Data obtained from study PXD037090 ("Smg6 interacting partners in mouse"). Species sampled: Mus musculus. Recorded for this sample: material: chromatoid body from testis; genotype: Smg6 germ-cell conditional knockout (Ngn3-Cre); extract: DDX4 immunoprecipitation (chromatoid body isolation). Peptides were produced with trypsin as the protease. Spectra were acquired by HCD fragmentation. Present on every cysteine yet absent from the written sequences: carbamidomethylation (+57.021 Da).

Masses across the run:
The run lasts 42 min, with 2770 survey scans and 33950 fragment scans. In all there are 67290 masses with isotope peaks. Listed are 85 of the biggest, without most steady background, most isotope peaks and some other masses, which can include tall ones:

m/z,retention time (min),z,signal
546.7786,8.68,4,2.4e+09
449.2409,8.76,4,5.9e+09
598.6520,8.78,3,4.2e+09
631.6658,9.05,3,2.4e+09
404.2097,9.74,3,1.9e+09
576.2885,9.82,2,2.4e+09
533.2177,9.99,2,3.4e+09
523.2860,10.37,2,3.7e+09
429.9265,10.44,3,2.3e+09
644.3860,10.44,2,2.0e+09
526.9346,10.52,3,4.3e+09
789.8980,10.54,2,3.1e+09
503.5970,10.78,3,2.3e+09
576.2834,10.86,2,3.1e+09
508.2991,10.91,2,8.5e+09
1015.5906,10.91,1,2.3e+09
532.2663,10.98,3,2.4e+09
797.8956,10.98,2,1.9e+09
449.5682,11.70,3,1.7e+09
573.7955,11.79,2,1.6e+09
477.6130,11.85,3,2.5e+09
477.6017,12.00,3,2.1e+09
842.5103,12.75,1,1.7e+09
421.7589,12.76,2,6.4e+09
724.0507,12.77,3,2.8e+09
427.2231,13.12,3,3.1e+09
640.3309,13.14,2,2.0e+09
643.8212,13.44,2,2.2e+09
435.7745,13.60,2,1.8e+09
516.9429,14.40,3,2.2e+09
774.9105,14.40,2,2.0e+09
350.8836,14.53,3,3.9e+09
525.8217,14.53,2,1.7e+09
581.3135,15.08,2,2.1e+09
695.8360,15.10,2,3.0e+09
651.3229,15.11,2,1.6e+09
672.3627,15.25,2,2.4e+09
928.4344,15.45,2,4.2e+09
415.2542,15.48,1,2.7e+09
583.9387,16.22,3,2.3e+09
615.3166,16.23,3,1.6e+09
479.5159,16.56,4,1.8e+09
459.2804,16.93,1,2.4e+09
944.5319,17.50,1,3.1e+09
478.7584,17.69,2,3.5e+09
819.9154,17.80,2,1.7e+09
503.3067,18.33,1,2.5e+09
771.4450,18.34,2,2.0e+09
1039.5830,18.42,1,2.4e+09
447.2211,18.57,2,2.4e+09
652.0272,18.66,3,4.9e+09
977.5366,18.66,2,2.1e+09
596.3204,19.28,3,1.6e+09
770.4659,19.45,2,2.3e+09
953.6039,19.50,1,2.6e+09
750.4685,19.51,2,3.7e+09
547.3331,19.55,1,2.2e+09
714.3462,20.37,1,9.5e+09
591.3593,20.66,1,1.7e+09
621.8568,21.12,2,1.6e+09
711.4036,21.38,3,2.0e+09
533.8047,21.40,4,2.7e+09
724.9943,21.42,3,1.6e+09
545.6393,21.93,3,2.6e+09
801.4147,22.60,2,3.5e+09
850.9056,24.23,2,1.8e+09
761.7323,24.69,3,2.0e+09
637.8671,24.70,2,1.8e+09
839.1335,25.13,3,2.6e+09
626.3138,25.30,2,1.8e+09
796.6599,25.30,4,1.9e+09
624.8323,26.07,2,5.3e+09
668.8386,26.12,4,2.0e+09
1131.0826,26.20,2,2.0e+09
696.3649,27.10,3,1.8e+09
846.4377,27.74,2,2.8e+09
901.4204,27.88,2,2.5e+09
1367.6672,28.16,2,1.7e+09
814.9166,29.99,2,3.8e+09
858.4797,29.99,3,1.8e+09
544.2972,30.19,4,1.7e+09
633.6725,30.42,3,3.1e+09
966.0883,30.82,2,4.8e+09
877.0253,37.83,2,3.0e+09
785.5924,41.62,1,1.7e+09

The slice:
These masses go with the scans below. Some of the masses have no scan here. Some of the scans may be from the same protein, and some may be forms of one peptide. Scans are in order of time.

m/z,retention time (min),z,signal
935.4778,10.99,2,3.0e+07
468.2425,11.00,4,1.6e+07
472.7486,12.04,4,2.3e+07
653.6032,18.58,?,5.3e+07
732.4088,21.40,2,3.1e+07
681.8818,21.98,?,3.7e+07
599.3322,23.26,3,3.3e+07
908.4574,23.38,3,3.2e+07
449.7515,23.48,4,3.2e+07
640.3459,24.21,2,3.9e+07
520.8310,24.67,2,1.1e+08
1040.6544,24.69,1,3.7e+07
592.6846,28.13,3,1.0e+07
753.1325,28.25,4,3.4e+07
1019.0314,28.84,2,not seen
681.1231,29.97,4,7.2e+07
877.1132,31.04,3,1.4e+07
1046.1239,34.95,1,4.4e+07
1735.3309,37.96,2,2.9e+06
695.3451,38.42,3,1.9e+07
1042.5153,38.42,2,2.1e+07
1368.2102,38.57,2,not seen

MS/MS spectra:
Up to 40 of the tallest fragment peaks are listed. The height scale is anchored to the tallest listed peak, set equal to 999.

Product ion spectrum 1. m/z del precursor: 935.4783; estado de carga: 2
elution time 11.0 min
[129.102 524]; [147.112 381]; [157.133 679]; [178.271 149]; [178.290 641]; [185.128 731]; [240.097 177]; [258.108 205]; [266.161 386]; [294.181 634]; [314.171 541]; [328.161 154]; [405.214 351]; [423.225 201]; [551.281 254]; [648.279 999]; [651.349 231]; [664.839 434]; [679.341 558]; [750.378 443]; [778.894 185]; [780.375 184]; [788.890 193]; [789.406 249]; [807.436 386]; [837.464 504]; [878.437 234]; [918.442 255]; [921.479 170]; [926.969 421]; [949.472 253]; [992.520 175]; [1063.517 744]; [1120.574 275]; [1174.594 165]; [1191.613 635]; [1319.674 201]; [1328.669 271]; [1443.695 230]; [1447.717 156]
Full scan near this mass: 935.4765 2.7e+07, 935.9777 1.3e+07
Peak assignments: 1063.517 -> y9, 185.128 -> b2, 157.133 -> a2, 1191.613 -> b11, 294.181 -> y2, 679.341 -> b6, 314.171 -> b3, 129.102 -> y1-H2O, 750.378 -> y6, 664.839 -> y11^2, 926.969 -> prec-NH3^2, 266.161 -> int. HK, 807.436 -> b7, 147.112 -> y1, 405.214 -> y3-H2O, 1120.574 -> b10, 1328.669 -> y11, 551.281 -> y4, 949.472 -> y8, 878.437 -> y7, 651.349 -> a6, 1443.695 -> y12, 258.108 -> int. QE, 1319.674 -> b12, 423.225 -> y3, 788.890 -> b14^2, 778.894 -> y13^2, 780.375 -> b14-NH3^2, 240.097 -> int. QE-H2O, 992.520 -> b9, 921.479 -> b8, 1174.594 -> b11-NH3, 1447.717 -> b13, 328.161 -> int. QAQ
Best match: ALELDHKNAQAQQEFK 0.99

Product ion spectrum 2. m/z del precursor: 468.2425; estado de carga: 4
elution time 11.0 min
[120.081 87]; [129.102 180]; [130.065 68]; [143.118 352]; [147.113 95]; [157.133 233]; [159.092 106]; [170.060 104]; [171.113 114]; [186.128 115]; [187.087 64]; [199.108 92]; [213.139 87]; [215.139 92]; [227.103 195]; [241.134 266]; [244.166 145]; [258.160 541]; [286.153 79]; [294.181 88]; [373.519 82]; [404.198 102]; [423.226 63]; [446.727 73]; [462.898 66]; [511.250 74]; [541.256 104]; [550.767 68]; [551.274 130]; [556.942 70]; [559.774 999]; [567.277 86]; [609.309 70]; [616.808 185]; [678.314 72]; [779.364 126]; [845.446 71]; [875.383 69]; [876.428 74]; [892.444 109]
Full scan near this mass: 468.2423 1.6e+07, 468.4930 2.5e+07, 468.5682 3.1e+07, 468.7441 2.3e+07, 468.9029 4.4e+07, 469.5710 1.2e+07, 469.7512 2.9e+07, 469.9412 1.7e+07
Same neutral mass as scan 1, in a different charge state and at about the same time. Shared peaks include that scan's y1, y2, y3 and y4.
Peak assignments: 157.133 -> a2, 129.102 -> y1-H2O, 551.274 -> y4, 147.113 -> y1, 294.181 -> y2, 120.081 -> imm(F), 423.226 -> y3
Best match: ALELDHKNAQAQQEFK 0.90
Probably mixed in: WVPEITHHCPK, 3+, precursor 468.57. Ions: 244.166 -> y2, 286.153 -> b2, 404.198 -> y3, 541.256 -> y4, 678.314 -> y5, 779.364 -> y6, 892.444 -> y7

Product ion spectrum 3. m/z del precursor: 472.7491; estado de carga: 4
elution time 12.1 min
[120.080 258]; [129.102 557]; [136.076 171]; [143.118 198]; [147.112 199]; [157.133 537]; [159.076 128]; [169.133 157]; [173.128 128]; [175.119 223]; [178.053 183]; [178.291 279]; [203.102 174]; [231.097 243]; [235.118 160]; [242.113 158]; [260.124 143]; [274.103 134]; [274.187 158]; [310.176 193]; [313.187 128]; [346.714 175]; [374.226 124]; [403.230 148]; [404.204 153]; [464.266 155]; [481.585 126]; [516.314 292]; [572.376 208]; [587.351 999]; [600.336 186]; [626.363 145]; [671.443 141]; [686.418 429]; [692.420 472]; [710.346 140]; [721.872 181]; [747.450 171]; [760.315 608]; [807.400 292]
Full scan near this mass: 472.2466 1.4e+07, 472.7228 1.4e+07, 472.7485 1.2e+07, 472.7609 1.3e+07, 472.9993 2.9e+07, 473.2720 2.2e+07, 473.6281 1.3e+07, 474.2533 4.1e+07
Peak assignments: 807.400 -> y7, 120.080 -> imm(F), 175.119 -> y1, 143.118 -> a2, 721.872 -> y13^2, 404.204 -> y7^2, 710.346 -> y6, 481.585 -> y13^3
Best match: VAGFAPHTATKPSETFAR 0.60

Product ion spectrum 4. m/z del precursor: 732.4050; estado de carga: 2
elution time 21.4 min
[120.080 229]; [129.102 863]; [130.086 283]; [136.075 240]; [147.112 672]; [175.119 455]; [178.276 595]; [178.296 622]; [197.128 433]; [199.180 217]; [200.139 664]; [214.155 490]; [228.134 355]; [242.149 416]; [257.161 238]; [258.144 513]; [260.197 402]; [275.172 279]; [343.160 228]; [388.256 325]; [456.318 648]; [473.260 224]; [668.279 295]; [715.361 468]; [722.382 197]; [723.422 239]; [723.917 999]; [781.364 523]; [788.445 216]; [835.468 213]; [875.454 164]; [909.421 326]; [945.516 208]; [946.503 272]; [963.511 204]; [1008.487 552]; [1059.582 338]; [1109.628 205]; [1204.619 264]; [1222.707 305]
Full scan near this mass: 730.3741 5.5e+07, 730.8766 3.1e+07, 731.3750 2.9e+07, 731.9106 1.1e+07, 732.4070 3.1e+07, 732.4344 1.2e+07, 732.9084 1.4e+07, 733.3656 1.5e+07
Peak assignments: 129.102 -> y1-H2O, 147.112 -> y1, 200.139 -> a2, 456.318 -> y4, 1008.487 -> b9, 781.364 -> b7, 260.197 -> y2, 228.134 -> b2, 909.421 -> b8, 668.279 -> b6, 130.086 -> y1-NH3, 1204.619 -> b11, 343.160 -> b3
Best match: NIDMGHIQVPVIK 0.99

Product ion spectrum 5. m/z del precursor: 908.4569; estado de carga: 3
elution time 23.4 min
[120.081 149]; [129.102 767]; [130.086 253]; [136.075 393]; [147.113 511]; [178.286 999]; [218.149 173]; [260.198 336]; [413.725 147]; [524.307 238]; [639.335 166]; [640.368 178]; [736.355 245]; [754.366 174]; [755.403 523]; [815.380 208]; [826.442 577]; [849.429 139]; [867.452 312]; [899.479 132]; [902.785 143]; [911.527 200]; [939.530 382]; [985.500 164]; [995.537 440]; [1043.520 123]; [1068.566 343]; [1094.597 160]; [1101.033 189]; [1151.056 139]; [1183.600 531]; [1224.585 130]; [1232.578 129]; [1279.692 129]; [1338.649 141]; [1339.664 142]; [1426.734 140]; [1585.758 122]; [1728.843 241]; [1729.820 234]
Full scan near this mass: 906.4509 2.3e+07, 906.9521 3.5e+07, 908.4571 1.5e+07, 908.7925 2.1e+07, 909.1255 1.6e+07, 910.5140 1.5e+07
Peak assignments: 129.102 -> y1-H2O, 826.442 -> b7, 1183.600 -> b10, 755.403 -> b6, 147.113 -> y1, 995.537 -> y8, 136.075 -> imm(Y), 939.530 -> b8, 1068.566 -> b9, 260.198 -> y2, 867.452 -> y7, 130.086 -> y1-NH3, 736.355 -> y6-H2O, 1728.843 -> b15, 524.307 -> y4, 815.380 -> b14^2, 911.527 -> a8, 640.368 -> b5, 754.366 -> y6, 639.335 -> y5, 985.500 -> b17^2, 1094.597 -> y9, 413.725 -> b7^2, 902.785 -> prec-NH3^3, 849.429 -> y7-H2O, 1151.056 -> b20^2, 1232.578 -> b21^2, 1279.692 -> y11
Best match: LRQLEDAIEDCTNAVKLDDTYIK 0.99

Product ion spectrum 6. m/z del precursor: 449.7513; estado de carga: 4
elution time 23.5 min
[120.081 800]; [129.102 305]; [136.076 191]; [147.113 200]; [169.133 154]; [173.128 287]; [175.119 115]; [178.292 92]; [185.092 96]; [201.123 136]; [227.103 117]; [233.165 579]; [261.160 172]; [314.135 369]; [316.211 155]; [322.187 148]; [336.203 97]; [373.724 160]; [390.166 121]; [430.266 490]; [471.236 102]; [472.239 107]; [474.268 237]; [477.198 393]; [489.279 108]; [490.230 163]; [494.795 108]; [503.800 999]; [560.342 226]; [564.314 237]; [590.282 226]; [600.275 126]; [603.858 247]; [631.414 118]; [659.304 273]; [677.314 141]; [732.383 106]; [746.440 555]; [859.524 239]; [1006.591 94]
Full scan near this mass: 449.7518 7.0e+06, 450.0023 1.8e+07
Peak assignments: 503.800 -> y8^2, 120.081 -> imm(F), 233.165 -> int. LF-CO, 746.440 -> y6, 430.266 -> y7^2, 477.198 -> b4, 314.135 -> b3, 129.102 -> y1-H2O, 173.128 -> int. LS-CO, 659.304 -> b6-H2O, 603.858 -> y10^2, 859.524 -> y7, 590.282 -> b5, 560.342 -> y9^2, 147.113 -> y1, 136.076 -> imm(Y), 261.160 -> int. LF, 373.724 -> y6^2, 316.211 -> y5^2, 677.314 -> b6, 201.123 -> int. LS, 390.166 -> int. PEY, 631.414 -> y5, 227.103 -> int. PE, 494.795 -> y8-H2O^2, 472.239 -> int. IDDK, 336.203 -> y8^3, 185.092 -> b2, 1006.591 -> y8
Best match: SPEYLSLFIDDKLKK 0.95

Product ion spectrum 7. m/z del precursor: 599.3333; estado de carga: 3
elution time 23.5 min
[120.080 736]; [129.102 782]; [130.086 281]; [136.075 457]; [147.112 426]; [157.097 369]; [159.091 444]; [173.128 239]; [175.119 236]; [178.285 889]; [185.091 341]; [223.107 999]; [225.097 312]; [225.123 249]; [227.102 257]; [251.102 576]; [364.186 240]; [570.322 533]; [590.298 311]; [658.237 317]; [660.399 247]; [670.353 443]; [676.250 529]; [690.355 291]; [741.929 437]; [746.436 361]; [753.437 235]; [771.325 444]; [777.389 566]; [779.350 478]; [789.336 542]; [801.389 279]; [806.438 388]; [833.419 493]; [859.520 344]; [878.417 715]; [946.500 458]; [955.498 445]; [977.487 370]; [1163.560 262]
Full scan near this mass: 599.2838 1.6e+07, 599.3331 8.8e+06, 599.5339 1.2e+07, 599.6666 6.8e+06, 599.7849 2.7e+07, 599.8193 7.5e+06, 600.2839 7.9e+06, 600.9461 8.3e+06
The same neutral mass as scan 6, at another charge and at about the same time. Recurring here: scan 6's b2, y1, y6 and y7.
Peak assignments: 129.102 -> y1-H2O, 120.080 -> imm(F), 570.322 -> y14^3, 136.075 -> imm(Y), 741.929 -> y12^2, 147.112 -> y1, 157.097 -> a2, 746.436 -> y6, 859.520 -> y7, 185.091 -> b2, 130.086 -> y1-NH3, 660.399 -> y11^2, 364.186 -> int. YLS
Best match: SPEYLSLFIDDKLKK 0.90

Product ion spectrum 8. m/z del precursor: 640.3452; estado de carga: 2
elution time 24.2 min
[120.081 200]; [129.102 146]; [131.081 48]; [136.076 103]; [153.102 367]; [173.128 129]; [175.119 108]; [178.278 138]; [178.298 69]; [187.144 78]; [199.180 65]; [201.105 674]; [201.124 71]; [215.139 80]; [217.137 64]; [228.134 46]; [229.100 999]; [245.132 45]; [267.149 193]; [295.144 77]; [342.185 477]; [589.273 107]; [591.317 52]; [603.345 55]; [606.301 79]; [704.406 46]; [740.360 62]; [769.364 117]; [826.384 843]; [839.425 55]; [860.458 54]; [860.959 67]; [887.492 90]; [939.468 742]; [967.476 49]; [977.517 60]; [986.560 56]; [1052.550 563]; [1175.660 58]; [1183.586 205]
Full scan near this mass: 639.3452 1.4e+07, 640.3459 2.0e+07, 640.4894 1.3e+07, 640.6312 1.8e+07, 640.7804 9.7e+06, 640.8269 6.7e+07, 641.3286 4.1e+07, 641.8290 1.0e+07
Peak assignments: 120.081 -> imm(F), 175.119 -> y1, 215.139 -> b2, 187.144 -> a2
Best match: TLVQVASFAMGR 0.60
Probably mixed in: VTSDTQIVVCLLSSNRK, 3+, precursor 640.68. Ions: 201.124 -> b2, 591.317 -> y5, 704.406 -> y6, 977.517 -> y8, 1175.660 -> y10

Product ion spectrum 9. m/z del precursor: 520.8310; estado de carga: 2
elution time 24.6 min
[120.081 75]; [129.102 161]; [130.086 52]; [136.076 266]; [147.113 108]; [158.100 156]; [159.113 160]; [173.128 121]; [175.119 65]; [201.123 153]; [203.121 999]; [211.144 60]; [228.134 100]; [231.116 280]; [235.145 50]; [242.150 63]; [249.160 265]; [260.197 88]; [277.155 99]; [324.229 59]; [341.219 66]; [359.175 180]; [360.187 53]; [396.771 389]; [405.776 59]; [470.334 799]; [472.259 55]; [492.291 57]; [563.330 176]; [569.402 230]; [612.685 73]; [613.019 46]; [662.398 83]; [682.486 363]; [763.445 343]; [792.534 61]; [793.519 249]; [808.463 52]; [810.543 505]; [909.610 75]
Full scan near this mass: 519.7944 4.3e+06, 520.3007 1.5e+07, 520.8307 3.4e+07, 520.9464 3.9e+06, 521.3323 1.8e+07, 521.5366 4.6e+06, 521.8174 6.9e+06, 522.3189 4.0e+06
Peak assignments: 203.121 -> a2, 470.334 -> y4, 810.543 -> y7, 682.486 -> y6, 231.116 -> b2, 793.519 -> y7-NH3, 569.402 -> y5, 359.175 -> b3, 129.102 -> y1-H2O, 147.113 -> y1, 228.134 -> int. VQ, 260.197 -> y2, 909.610 -> y8, 341.219 -> int. VQL, 242.150 -> int. QL, 211.144 -> int. PL, 405.776 -> y7^2, 324.229 -> int. PLL, 472.259 -> b4, 130.086 -> y1-NH3
Best match: MVQLVPLLK 0.99

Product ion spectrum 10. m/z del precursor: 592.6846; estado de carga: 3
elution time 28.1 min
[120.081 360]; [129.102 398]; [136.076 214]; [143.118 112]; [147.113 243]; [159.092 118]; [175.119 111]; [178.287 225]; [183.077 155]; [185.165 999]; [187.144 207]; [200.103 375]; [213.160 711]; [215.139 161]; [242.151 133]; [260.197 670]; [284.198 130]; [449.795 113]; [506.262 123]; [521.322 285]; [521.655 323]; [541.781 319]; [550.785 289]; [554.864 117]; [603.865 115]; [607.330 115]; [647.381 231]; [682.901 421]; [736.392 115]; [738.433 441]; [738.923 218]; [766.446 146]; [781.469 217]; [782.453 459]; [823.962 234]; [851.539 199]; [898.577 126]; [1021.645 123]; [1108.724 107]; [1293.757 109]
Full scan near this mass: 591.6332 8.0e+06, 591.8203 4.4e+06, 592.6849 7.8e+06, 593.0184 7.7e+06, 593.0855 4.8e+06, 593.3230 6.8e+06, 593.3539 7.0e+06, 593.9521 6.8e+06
Peak assignments: 185.165 -> a2, 213.160 -> b2, 260.197 -> y2, 782.453 -> y15^2, 682.901 -> y13^2, 129.102 -> y1-H2O, 200.103 -> int. AQ, 147.113 -> y1, 647.381 -> y12^2, 851.539 -> y7, 284.198 -> b3, 1021.645 -> y9, 603.865 -> y11^2, 1293.757 -> y12
Best match: VLAQASANGIIHLLDLK 0.99

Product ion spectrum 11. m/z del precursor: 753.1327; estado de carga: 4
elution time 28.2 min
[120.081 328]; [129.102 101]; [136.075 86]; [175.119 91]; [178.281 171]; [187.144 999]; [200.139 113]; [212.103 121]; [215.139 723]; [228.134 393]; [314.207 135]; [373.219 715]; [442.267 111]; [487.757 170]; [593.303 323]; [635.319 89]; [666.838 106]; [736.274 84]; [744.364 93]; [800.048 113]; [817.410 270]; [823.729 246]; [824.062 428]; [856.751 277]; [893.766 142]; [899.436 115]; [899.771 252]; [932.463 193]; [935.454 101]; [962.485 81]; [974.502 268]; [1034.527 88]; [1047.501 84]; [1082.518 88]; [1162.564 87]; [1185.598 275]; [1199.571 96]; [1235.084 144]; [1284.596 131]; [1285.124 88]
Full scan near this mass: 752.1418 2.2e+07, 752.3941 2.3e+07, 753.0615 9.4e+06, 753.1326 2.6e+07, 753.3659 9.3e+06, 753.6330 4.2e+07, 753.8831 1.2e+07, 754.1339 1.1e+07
Peak assignments: 187.144 -> a2, 215.139 -> b2, 373.219 -> y3, 824.062 -> y22^3 13C, 228.134 -> int. VQ, 120.081 -> imm(F), 593.303 -> y10^2, 856.751 -> y23^3, 1185.598 -> y10, 817.410 -> y14^2, 974.502 -> y8, 899.771 -> y24^3 13C, 823.729 -> y22^3, 932.463 -> y25^3, 487.757 -> y8^2, 1235.084 -> y22^2, 314.207 -> b3, 212.103 -> int. PN, 899.436 -> y24^3, 200.139 -> int. VQ-CO, 800.048 -> y21^3, 442.267 -> b4, 666.838 -> y11^2, 1199.571 -> y21^2, 175.119 -> y1, 635.319 -> y5, 1082.518 -> y19^2
Best match: TLVQVASFAMGRDPGFFPNPNKFDPTR 0.99

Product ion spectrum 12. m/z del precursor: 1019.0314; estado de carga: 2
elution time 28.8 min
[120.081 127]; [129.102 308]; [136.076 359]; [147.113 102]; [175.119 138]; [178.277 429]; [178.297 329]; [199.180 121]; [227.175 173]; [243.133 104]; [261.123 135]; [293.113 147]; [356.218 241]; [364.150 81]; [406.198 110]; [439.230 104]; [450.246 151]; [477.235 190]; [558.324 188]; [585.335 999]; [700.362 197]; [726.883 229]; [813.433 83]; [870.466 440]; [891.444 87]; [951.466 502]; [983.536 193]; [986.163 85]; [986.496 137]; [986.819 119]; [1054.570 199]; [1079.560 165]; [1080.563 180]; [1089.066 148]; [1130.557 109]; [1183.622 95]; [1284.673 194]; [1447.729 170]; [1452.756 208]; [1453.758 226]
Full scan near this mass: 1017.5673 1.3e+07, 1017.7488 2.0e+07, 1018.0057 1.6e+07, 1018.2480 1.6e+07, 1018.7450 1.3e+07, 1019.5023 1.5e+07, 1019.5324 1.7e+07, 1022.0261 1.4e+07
Peak assignments: 585.335 -> y5, 870.466 -> y8, 136.076 -> imm(Y), 129.102 -> y1-H2O, 1054.570 -> y10, 700.362 -> y6, 1284.673 -> y12, 983.536 -> y9, 477.235 -> b4, 1447.729 -> y13, 406.198 -> int. YEL, 439.230 -> int. PNNI, 147.113 -> y1, 1183.622 -> y11, 813.433 -> y7, 364.150 -> int. AYE
Best match: LAYELYTEALGIDPNNIK 0.99

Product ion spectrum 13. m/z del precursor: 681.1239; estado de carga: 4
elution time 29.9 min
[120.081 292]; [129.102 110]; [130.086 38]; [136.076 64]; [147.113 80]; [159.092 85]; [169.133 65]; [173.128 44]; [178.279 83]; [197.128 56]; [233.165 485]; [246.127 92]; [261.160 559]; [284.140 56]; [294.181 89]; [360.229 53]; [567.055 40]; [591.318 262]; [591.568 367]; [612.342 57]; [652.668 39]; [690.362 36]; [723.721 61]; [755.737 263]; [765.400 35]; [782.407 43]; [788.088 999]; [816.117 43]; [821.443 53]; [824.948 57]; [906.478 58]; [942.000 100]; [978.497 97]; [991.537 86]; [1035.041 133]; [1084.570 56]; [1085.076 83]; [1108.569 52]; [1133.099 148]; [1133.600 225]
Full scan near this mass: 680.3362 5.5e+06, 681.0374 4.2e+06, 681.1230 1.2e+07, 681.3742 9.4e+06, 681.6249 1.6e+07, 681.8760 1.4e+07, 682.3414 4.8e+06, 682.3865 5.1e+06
Peak assignments: 788.088 -> y19^3, 261.160 -> b2, 233.165 -> a2, 591.568 -> y19^4 13C, 120.081 -> imm(F), 755.737 -> y18^3, 591.318 -> y19^4, 1133.600 -> y18^2 13C, 1133.099 -> y18^2, 129.102 -> y1-H2O, 942.000 -> y15^2, 294.181 -> y2, 991.537 -> y16^2, 159.092 -> imm(W), 1085.076 -> y17^2 13C, 147.113 -> y1, 169.133 -> int. VP-CO, 136.076 -> imm(Y), 906.478 -> y14^2, 824.948 -> y13^2, 284.140 -> int. PW, 1084.570 -> y17^2, 197.128 -> int. VP, 360.229 -> b3, 1108.569 -> b18^2, 130.086 -> y1-NH3
Best match: FLVPPWVAYHQYYQRPIGVLFK 0.99

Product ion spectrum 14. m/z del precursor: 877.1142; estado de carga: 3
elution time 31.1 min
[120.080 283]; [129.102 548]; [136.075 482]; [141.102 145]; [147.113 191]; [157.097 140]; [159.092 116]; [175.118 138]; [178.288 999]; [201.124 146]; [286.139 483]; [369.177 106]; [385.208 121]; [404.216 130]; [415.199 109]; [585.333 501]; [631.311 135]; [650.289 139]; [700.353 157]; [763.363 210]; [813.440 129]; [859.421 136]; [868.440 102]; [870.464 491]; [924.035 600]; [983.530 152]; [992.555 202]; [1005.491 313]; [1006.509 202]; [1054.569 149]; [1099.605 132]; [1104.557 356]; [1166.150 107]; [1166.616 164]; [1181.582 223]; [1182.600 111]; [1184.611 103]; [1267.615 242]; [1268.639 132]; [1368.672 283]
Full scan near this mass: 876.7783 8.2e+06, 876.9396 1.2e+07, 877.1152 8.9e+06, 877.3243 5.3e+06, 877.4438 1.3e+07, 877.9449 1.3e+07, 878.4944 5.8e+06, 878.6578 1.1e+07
Peak assignments: 129.102 -> y1-H2O, 585.333 -> y5, 870.464 -> y8, 286.139 -> int. GID, 136.075 -> imm(Y), 1181.582 -> b10, 147.113 -> y1, 1166.616 -> y11-NH3, 700.353 -> y6, 1054.569 -> y10, 813.440 -> y7
Best match: EGNYKLAYELYTEALGIDPNNIK at M+1 0.90

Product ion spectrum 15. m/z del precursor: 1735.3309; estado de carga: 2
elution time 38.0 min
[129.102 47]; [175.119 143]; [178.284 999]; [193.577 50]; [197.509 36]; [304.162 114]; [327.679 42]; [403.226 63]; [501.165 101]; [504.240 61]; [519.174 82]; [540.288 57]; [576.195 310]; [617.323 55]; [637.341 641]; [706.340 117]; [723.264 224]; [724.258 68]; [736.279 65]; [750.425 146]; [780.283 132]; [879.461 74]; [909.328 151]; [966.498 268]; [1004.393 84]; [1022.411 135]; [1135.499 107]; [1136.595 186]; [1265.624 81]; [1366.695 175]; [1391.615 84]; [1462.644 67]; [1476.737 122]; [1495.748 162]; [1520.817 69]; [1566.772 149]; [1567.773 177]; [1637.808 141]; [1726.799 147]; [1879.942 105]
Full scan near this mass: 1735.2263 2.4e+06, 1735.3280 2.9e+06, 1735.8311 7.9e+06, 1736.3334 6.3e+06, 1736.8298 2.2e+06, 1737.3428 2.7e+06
Peak assignments: 637.341 -> y5, 576.195 -> b5, 966.498 -> y8, 723.264 -> b6, 1136.595 -> y10, 1567.773 -> y14 13C, 1366.695 -> y12, 1495.748 -> y13, 909.328 -> b8, 1566.772 -> y14, 1726.799 -> prec-NH3^2, 750.425 -> y6, 175.119 -> y1, 1637.808 -> y15, 1022.411 -> b9, 780.283 -> b7, 304.162 -> y2, 1135.499 -> b10, 501.165 -> b4-H2O, 1004.393 -> b9-H2O, 1391.615 -> b12, 519.174 -> b4, 879.461 -> y7, 1462.644 -> b13, 403.226 -> y3, 540.288 -> y4
Best match: (ac)-MDTEGFGELLQQAEQLAAETEGISELPHVER 0.99

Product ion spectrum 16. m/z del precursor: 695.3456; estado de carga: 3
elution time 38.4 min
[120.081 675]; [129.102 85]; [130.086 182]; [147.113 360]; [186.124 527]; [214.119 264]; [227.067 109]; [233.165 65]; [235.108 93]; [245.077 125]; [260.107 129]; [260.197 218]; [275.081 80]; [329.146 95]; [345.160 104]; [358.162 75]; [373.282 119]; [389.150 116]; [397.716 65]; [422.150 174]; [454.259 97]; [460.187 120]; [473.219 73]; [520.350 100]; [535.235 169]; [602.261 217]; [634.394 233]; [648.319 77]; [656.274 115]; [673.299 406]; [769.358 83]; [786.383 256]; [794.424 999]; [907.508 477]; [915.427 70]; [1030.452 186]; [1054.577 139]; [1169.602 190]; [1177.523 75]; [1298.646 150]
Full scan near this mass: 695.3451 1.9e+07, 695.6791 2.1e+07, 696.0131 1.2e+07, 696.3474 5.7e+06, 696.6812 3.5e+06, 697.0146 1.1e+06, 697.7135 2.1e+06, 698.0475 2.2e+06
Peak assignments: 794.424 -> y6, 120.081 -> imm(F), 186.124 -> a2, 907.508 -> y7, 673.299 -> b6, 147.113 -> y1, 214.119 -> b2, 786.383 -> b7, 634.394 -> y5, 260.197 -> y2, 602.261 -> b5, 1169.602 -> y9, 1030.452 -> b9, 130.086 -> y1-NH3, 422.150 -> int. CNF, 535.235 -> int. FLCN, 1298.646 -> y10, 1054.577 -> y8, 260.107 -> int. MQ, 245.077 -> int. ED, 460.187 -> int. MQEA, 373.282 -> y3, 389.150 -> int. MQE, 656.274 -> b6-NH3, 227.067 -> int. ED-H2O, 345.160 -> b3, 520.350 -> y4, 454.259 -> y7^2, 329.146 -> int. QEA, 129.102 -> y1-H2O, 769.358 -> b7-NH3, 275.081 -> int. CN, 1177.523 -> b10, 358.162 -> int. IED, 473.219 -> b4, 915.427 -> b8, 397.716 -> y6^2
Best match: NVMQEAIEDFLCNFLIK 0.99

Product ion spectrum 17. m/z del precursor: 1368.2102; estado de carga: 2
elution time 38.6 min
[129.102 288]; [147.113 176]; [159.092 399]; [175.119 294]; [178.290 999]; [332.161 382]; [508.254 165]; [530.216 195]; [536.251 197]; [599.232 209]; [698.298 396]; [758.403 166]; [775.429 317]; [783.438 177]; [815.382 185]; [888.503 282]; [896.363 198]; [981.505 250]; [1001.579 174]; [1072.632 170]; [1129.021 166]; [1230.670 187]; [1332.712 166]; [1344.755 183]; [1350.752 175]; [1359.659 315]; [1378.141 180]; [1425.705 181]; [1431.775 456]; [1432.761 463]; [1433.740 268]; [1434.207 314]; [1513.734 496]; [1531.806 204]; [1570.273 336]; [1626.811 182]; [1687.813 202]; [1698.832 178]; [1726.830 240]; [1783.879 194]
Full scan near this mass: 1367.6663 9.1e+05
Peak assignments: -
Best match: unidentified

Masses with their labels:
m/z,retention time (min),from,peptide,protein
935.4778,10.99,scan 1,ALELDHKNAQAQQEFK,Dnajc7
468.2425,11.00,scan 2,ALELDHKNAQAQQEFK,Dnajc7
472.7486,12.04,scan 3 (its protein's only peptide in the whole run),VAGFAPHTATKPSETFAR (uncertain),"Dnaaf3, if the peptide is right (rests on one peptide)"
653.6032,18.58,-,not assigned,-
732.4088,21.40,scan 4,NIDMGHIQVPVIK,Spag16
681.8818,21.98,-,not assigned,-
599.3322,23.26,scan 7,SPEYLSLFIDDKLKK,Cul3
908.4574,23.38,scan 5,LRQLEDAIEDCTNAVKLDDTYIK,Dnajc7
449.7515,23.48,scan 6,SPEYLSLFIDDKLKK,Cul3
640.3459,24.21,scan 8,TLVQVASFAMGR (uncertain),"Cyp11a1, if the peptide is right"
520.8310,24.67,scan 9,MVQLVPLLK,Cyp11a1
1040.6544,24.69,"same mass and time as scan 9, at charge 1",MVQLVPLLK,Cyp11a1
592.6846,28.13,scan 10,VLAQASANGIIHLLDLK,Spag16
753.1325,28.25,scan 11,TLVQVASFAMGRDPGFFPNPNKFDPTR,Cyp11a1
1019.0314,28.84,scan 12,LAYELYTEALGIDPNNIK,Dnajc7
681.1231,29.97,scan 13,FLVPPWVAYHQYYQRPIGVLFK,Cyp11a1
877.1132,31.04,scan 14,EGNYKLAYELYTEALGIDPNNIK at M+1,Dnajc7
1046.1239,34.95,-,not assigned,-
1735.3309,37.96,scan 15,(ac)-MDTEGFGELLQQAEQLAAETEGISELPHVER,Nup93
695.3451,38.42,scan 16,NVMQEAIEDFLCNFLIK,Spag16
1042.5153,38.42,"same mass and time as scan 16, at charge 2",NVMQEAIEDFLCNFLIK,Spag16
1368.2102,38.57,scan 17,not assigned,-

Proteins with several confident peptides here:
- Scans 1, 2, 5, 12 and 14: 4 peptides of DnaJ homolog subfamily C member 7 (Dnajc7, Q9QYI3). These scans cover residues 122-137, 269-291 and 307-329 of its 494 residues.
- Scans 4, 10 and 16: 3 peptides of Sperm-associated antigen 16 protein (Spag16, Q8K450). These scans cover residues 97-113, 258-270 and 584-600 of its 639 residues.
- Scans 9, 11 and 13: 3 peptides of Cholesterol side-chain cleavage enzyme, mitochondrial (Cyp11a1, Q9QZ82). These scans cover residues 118-139, 366-374 and 409-435 of its 526 residues. Scan 8 may belong here too.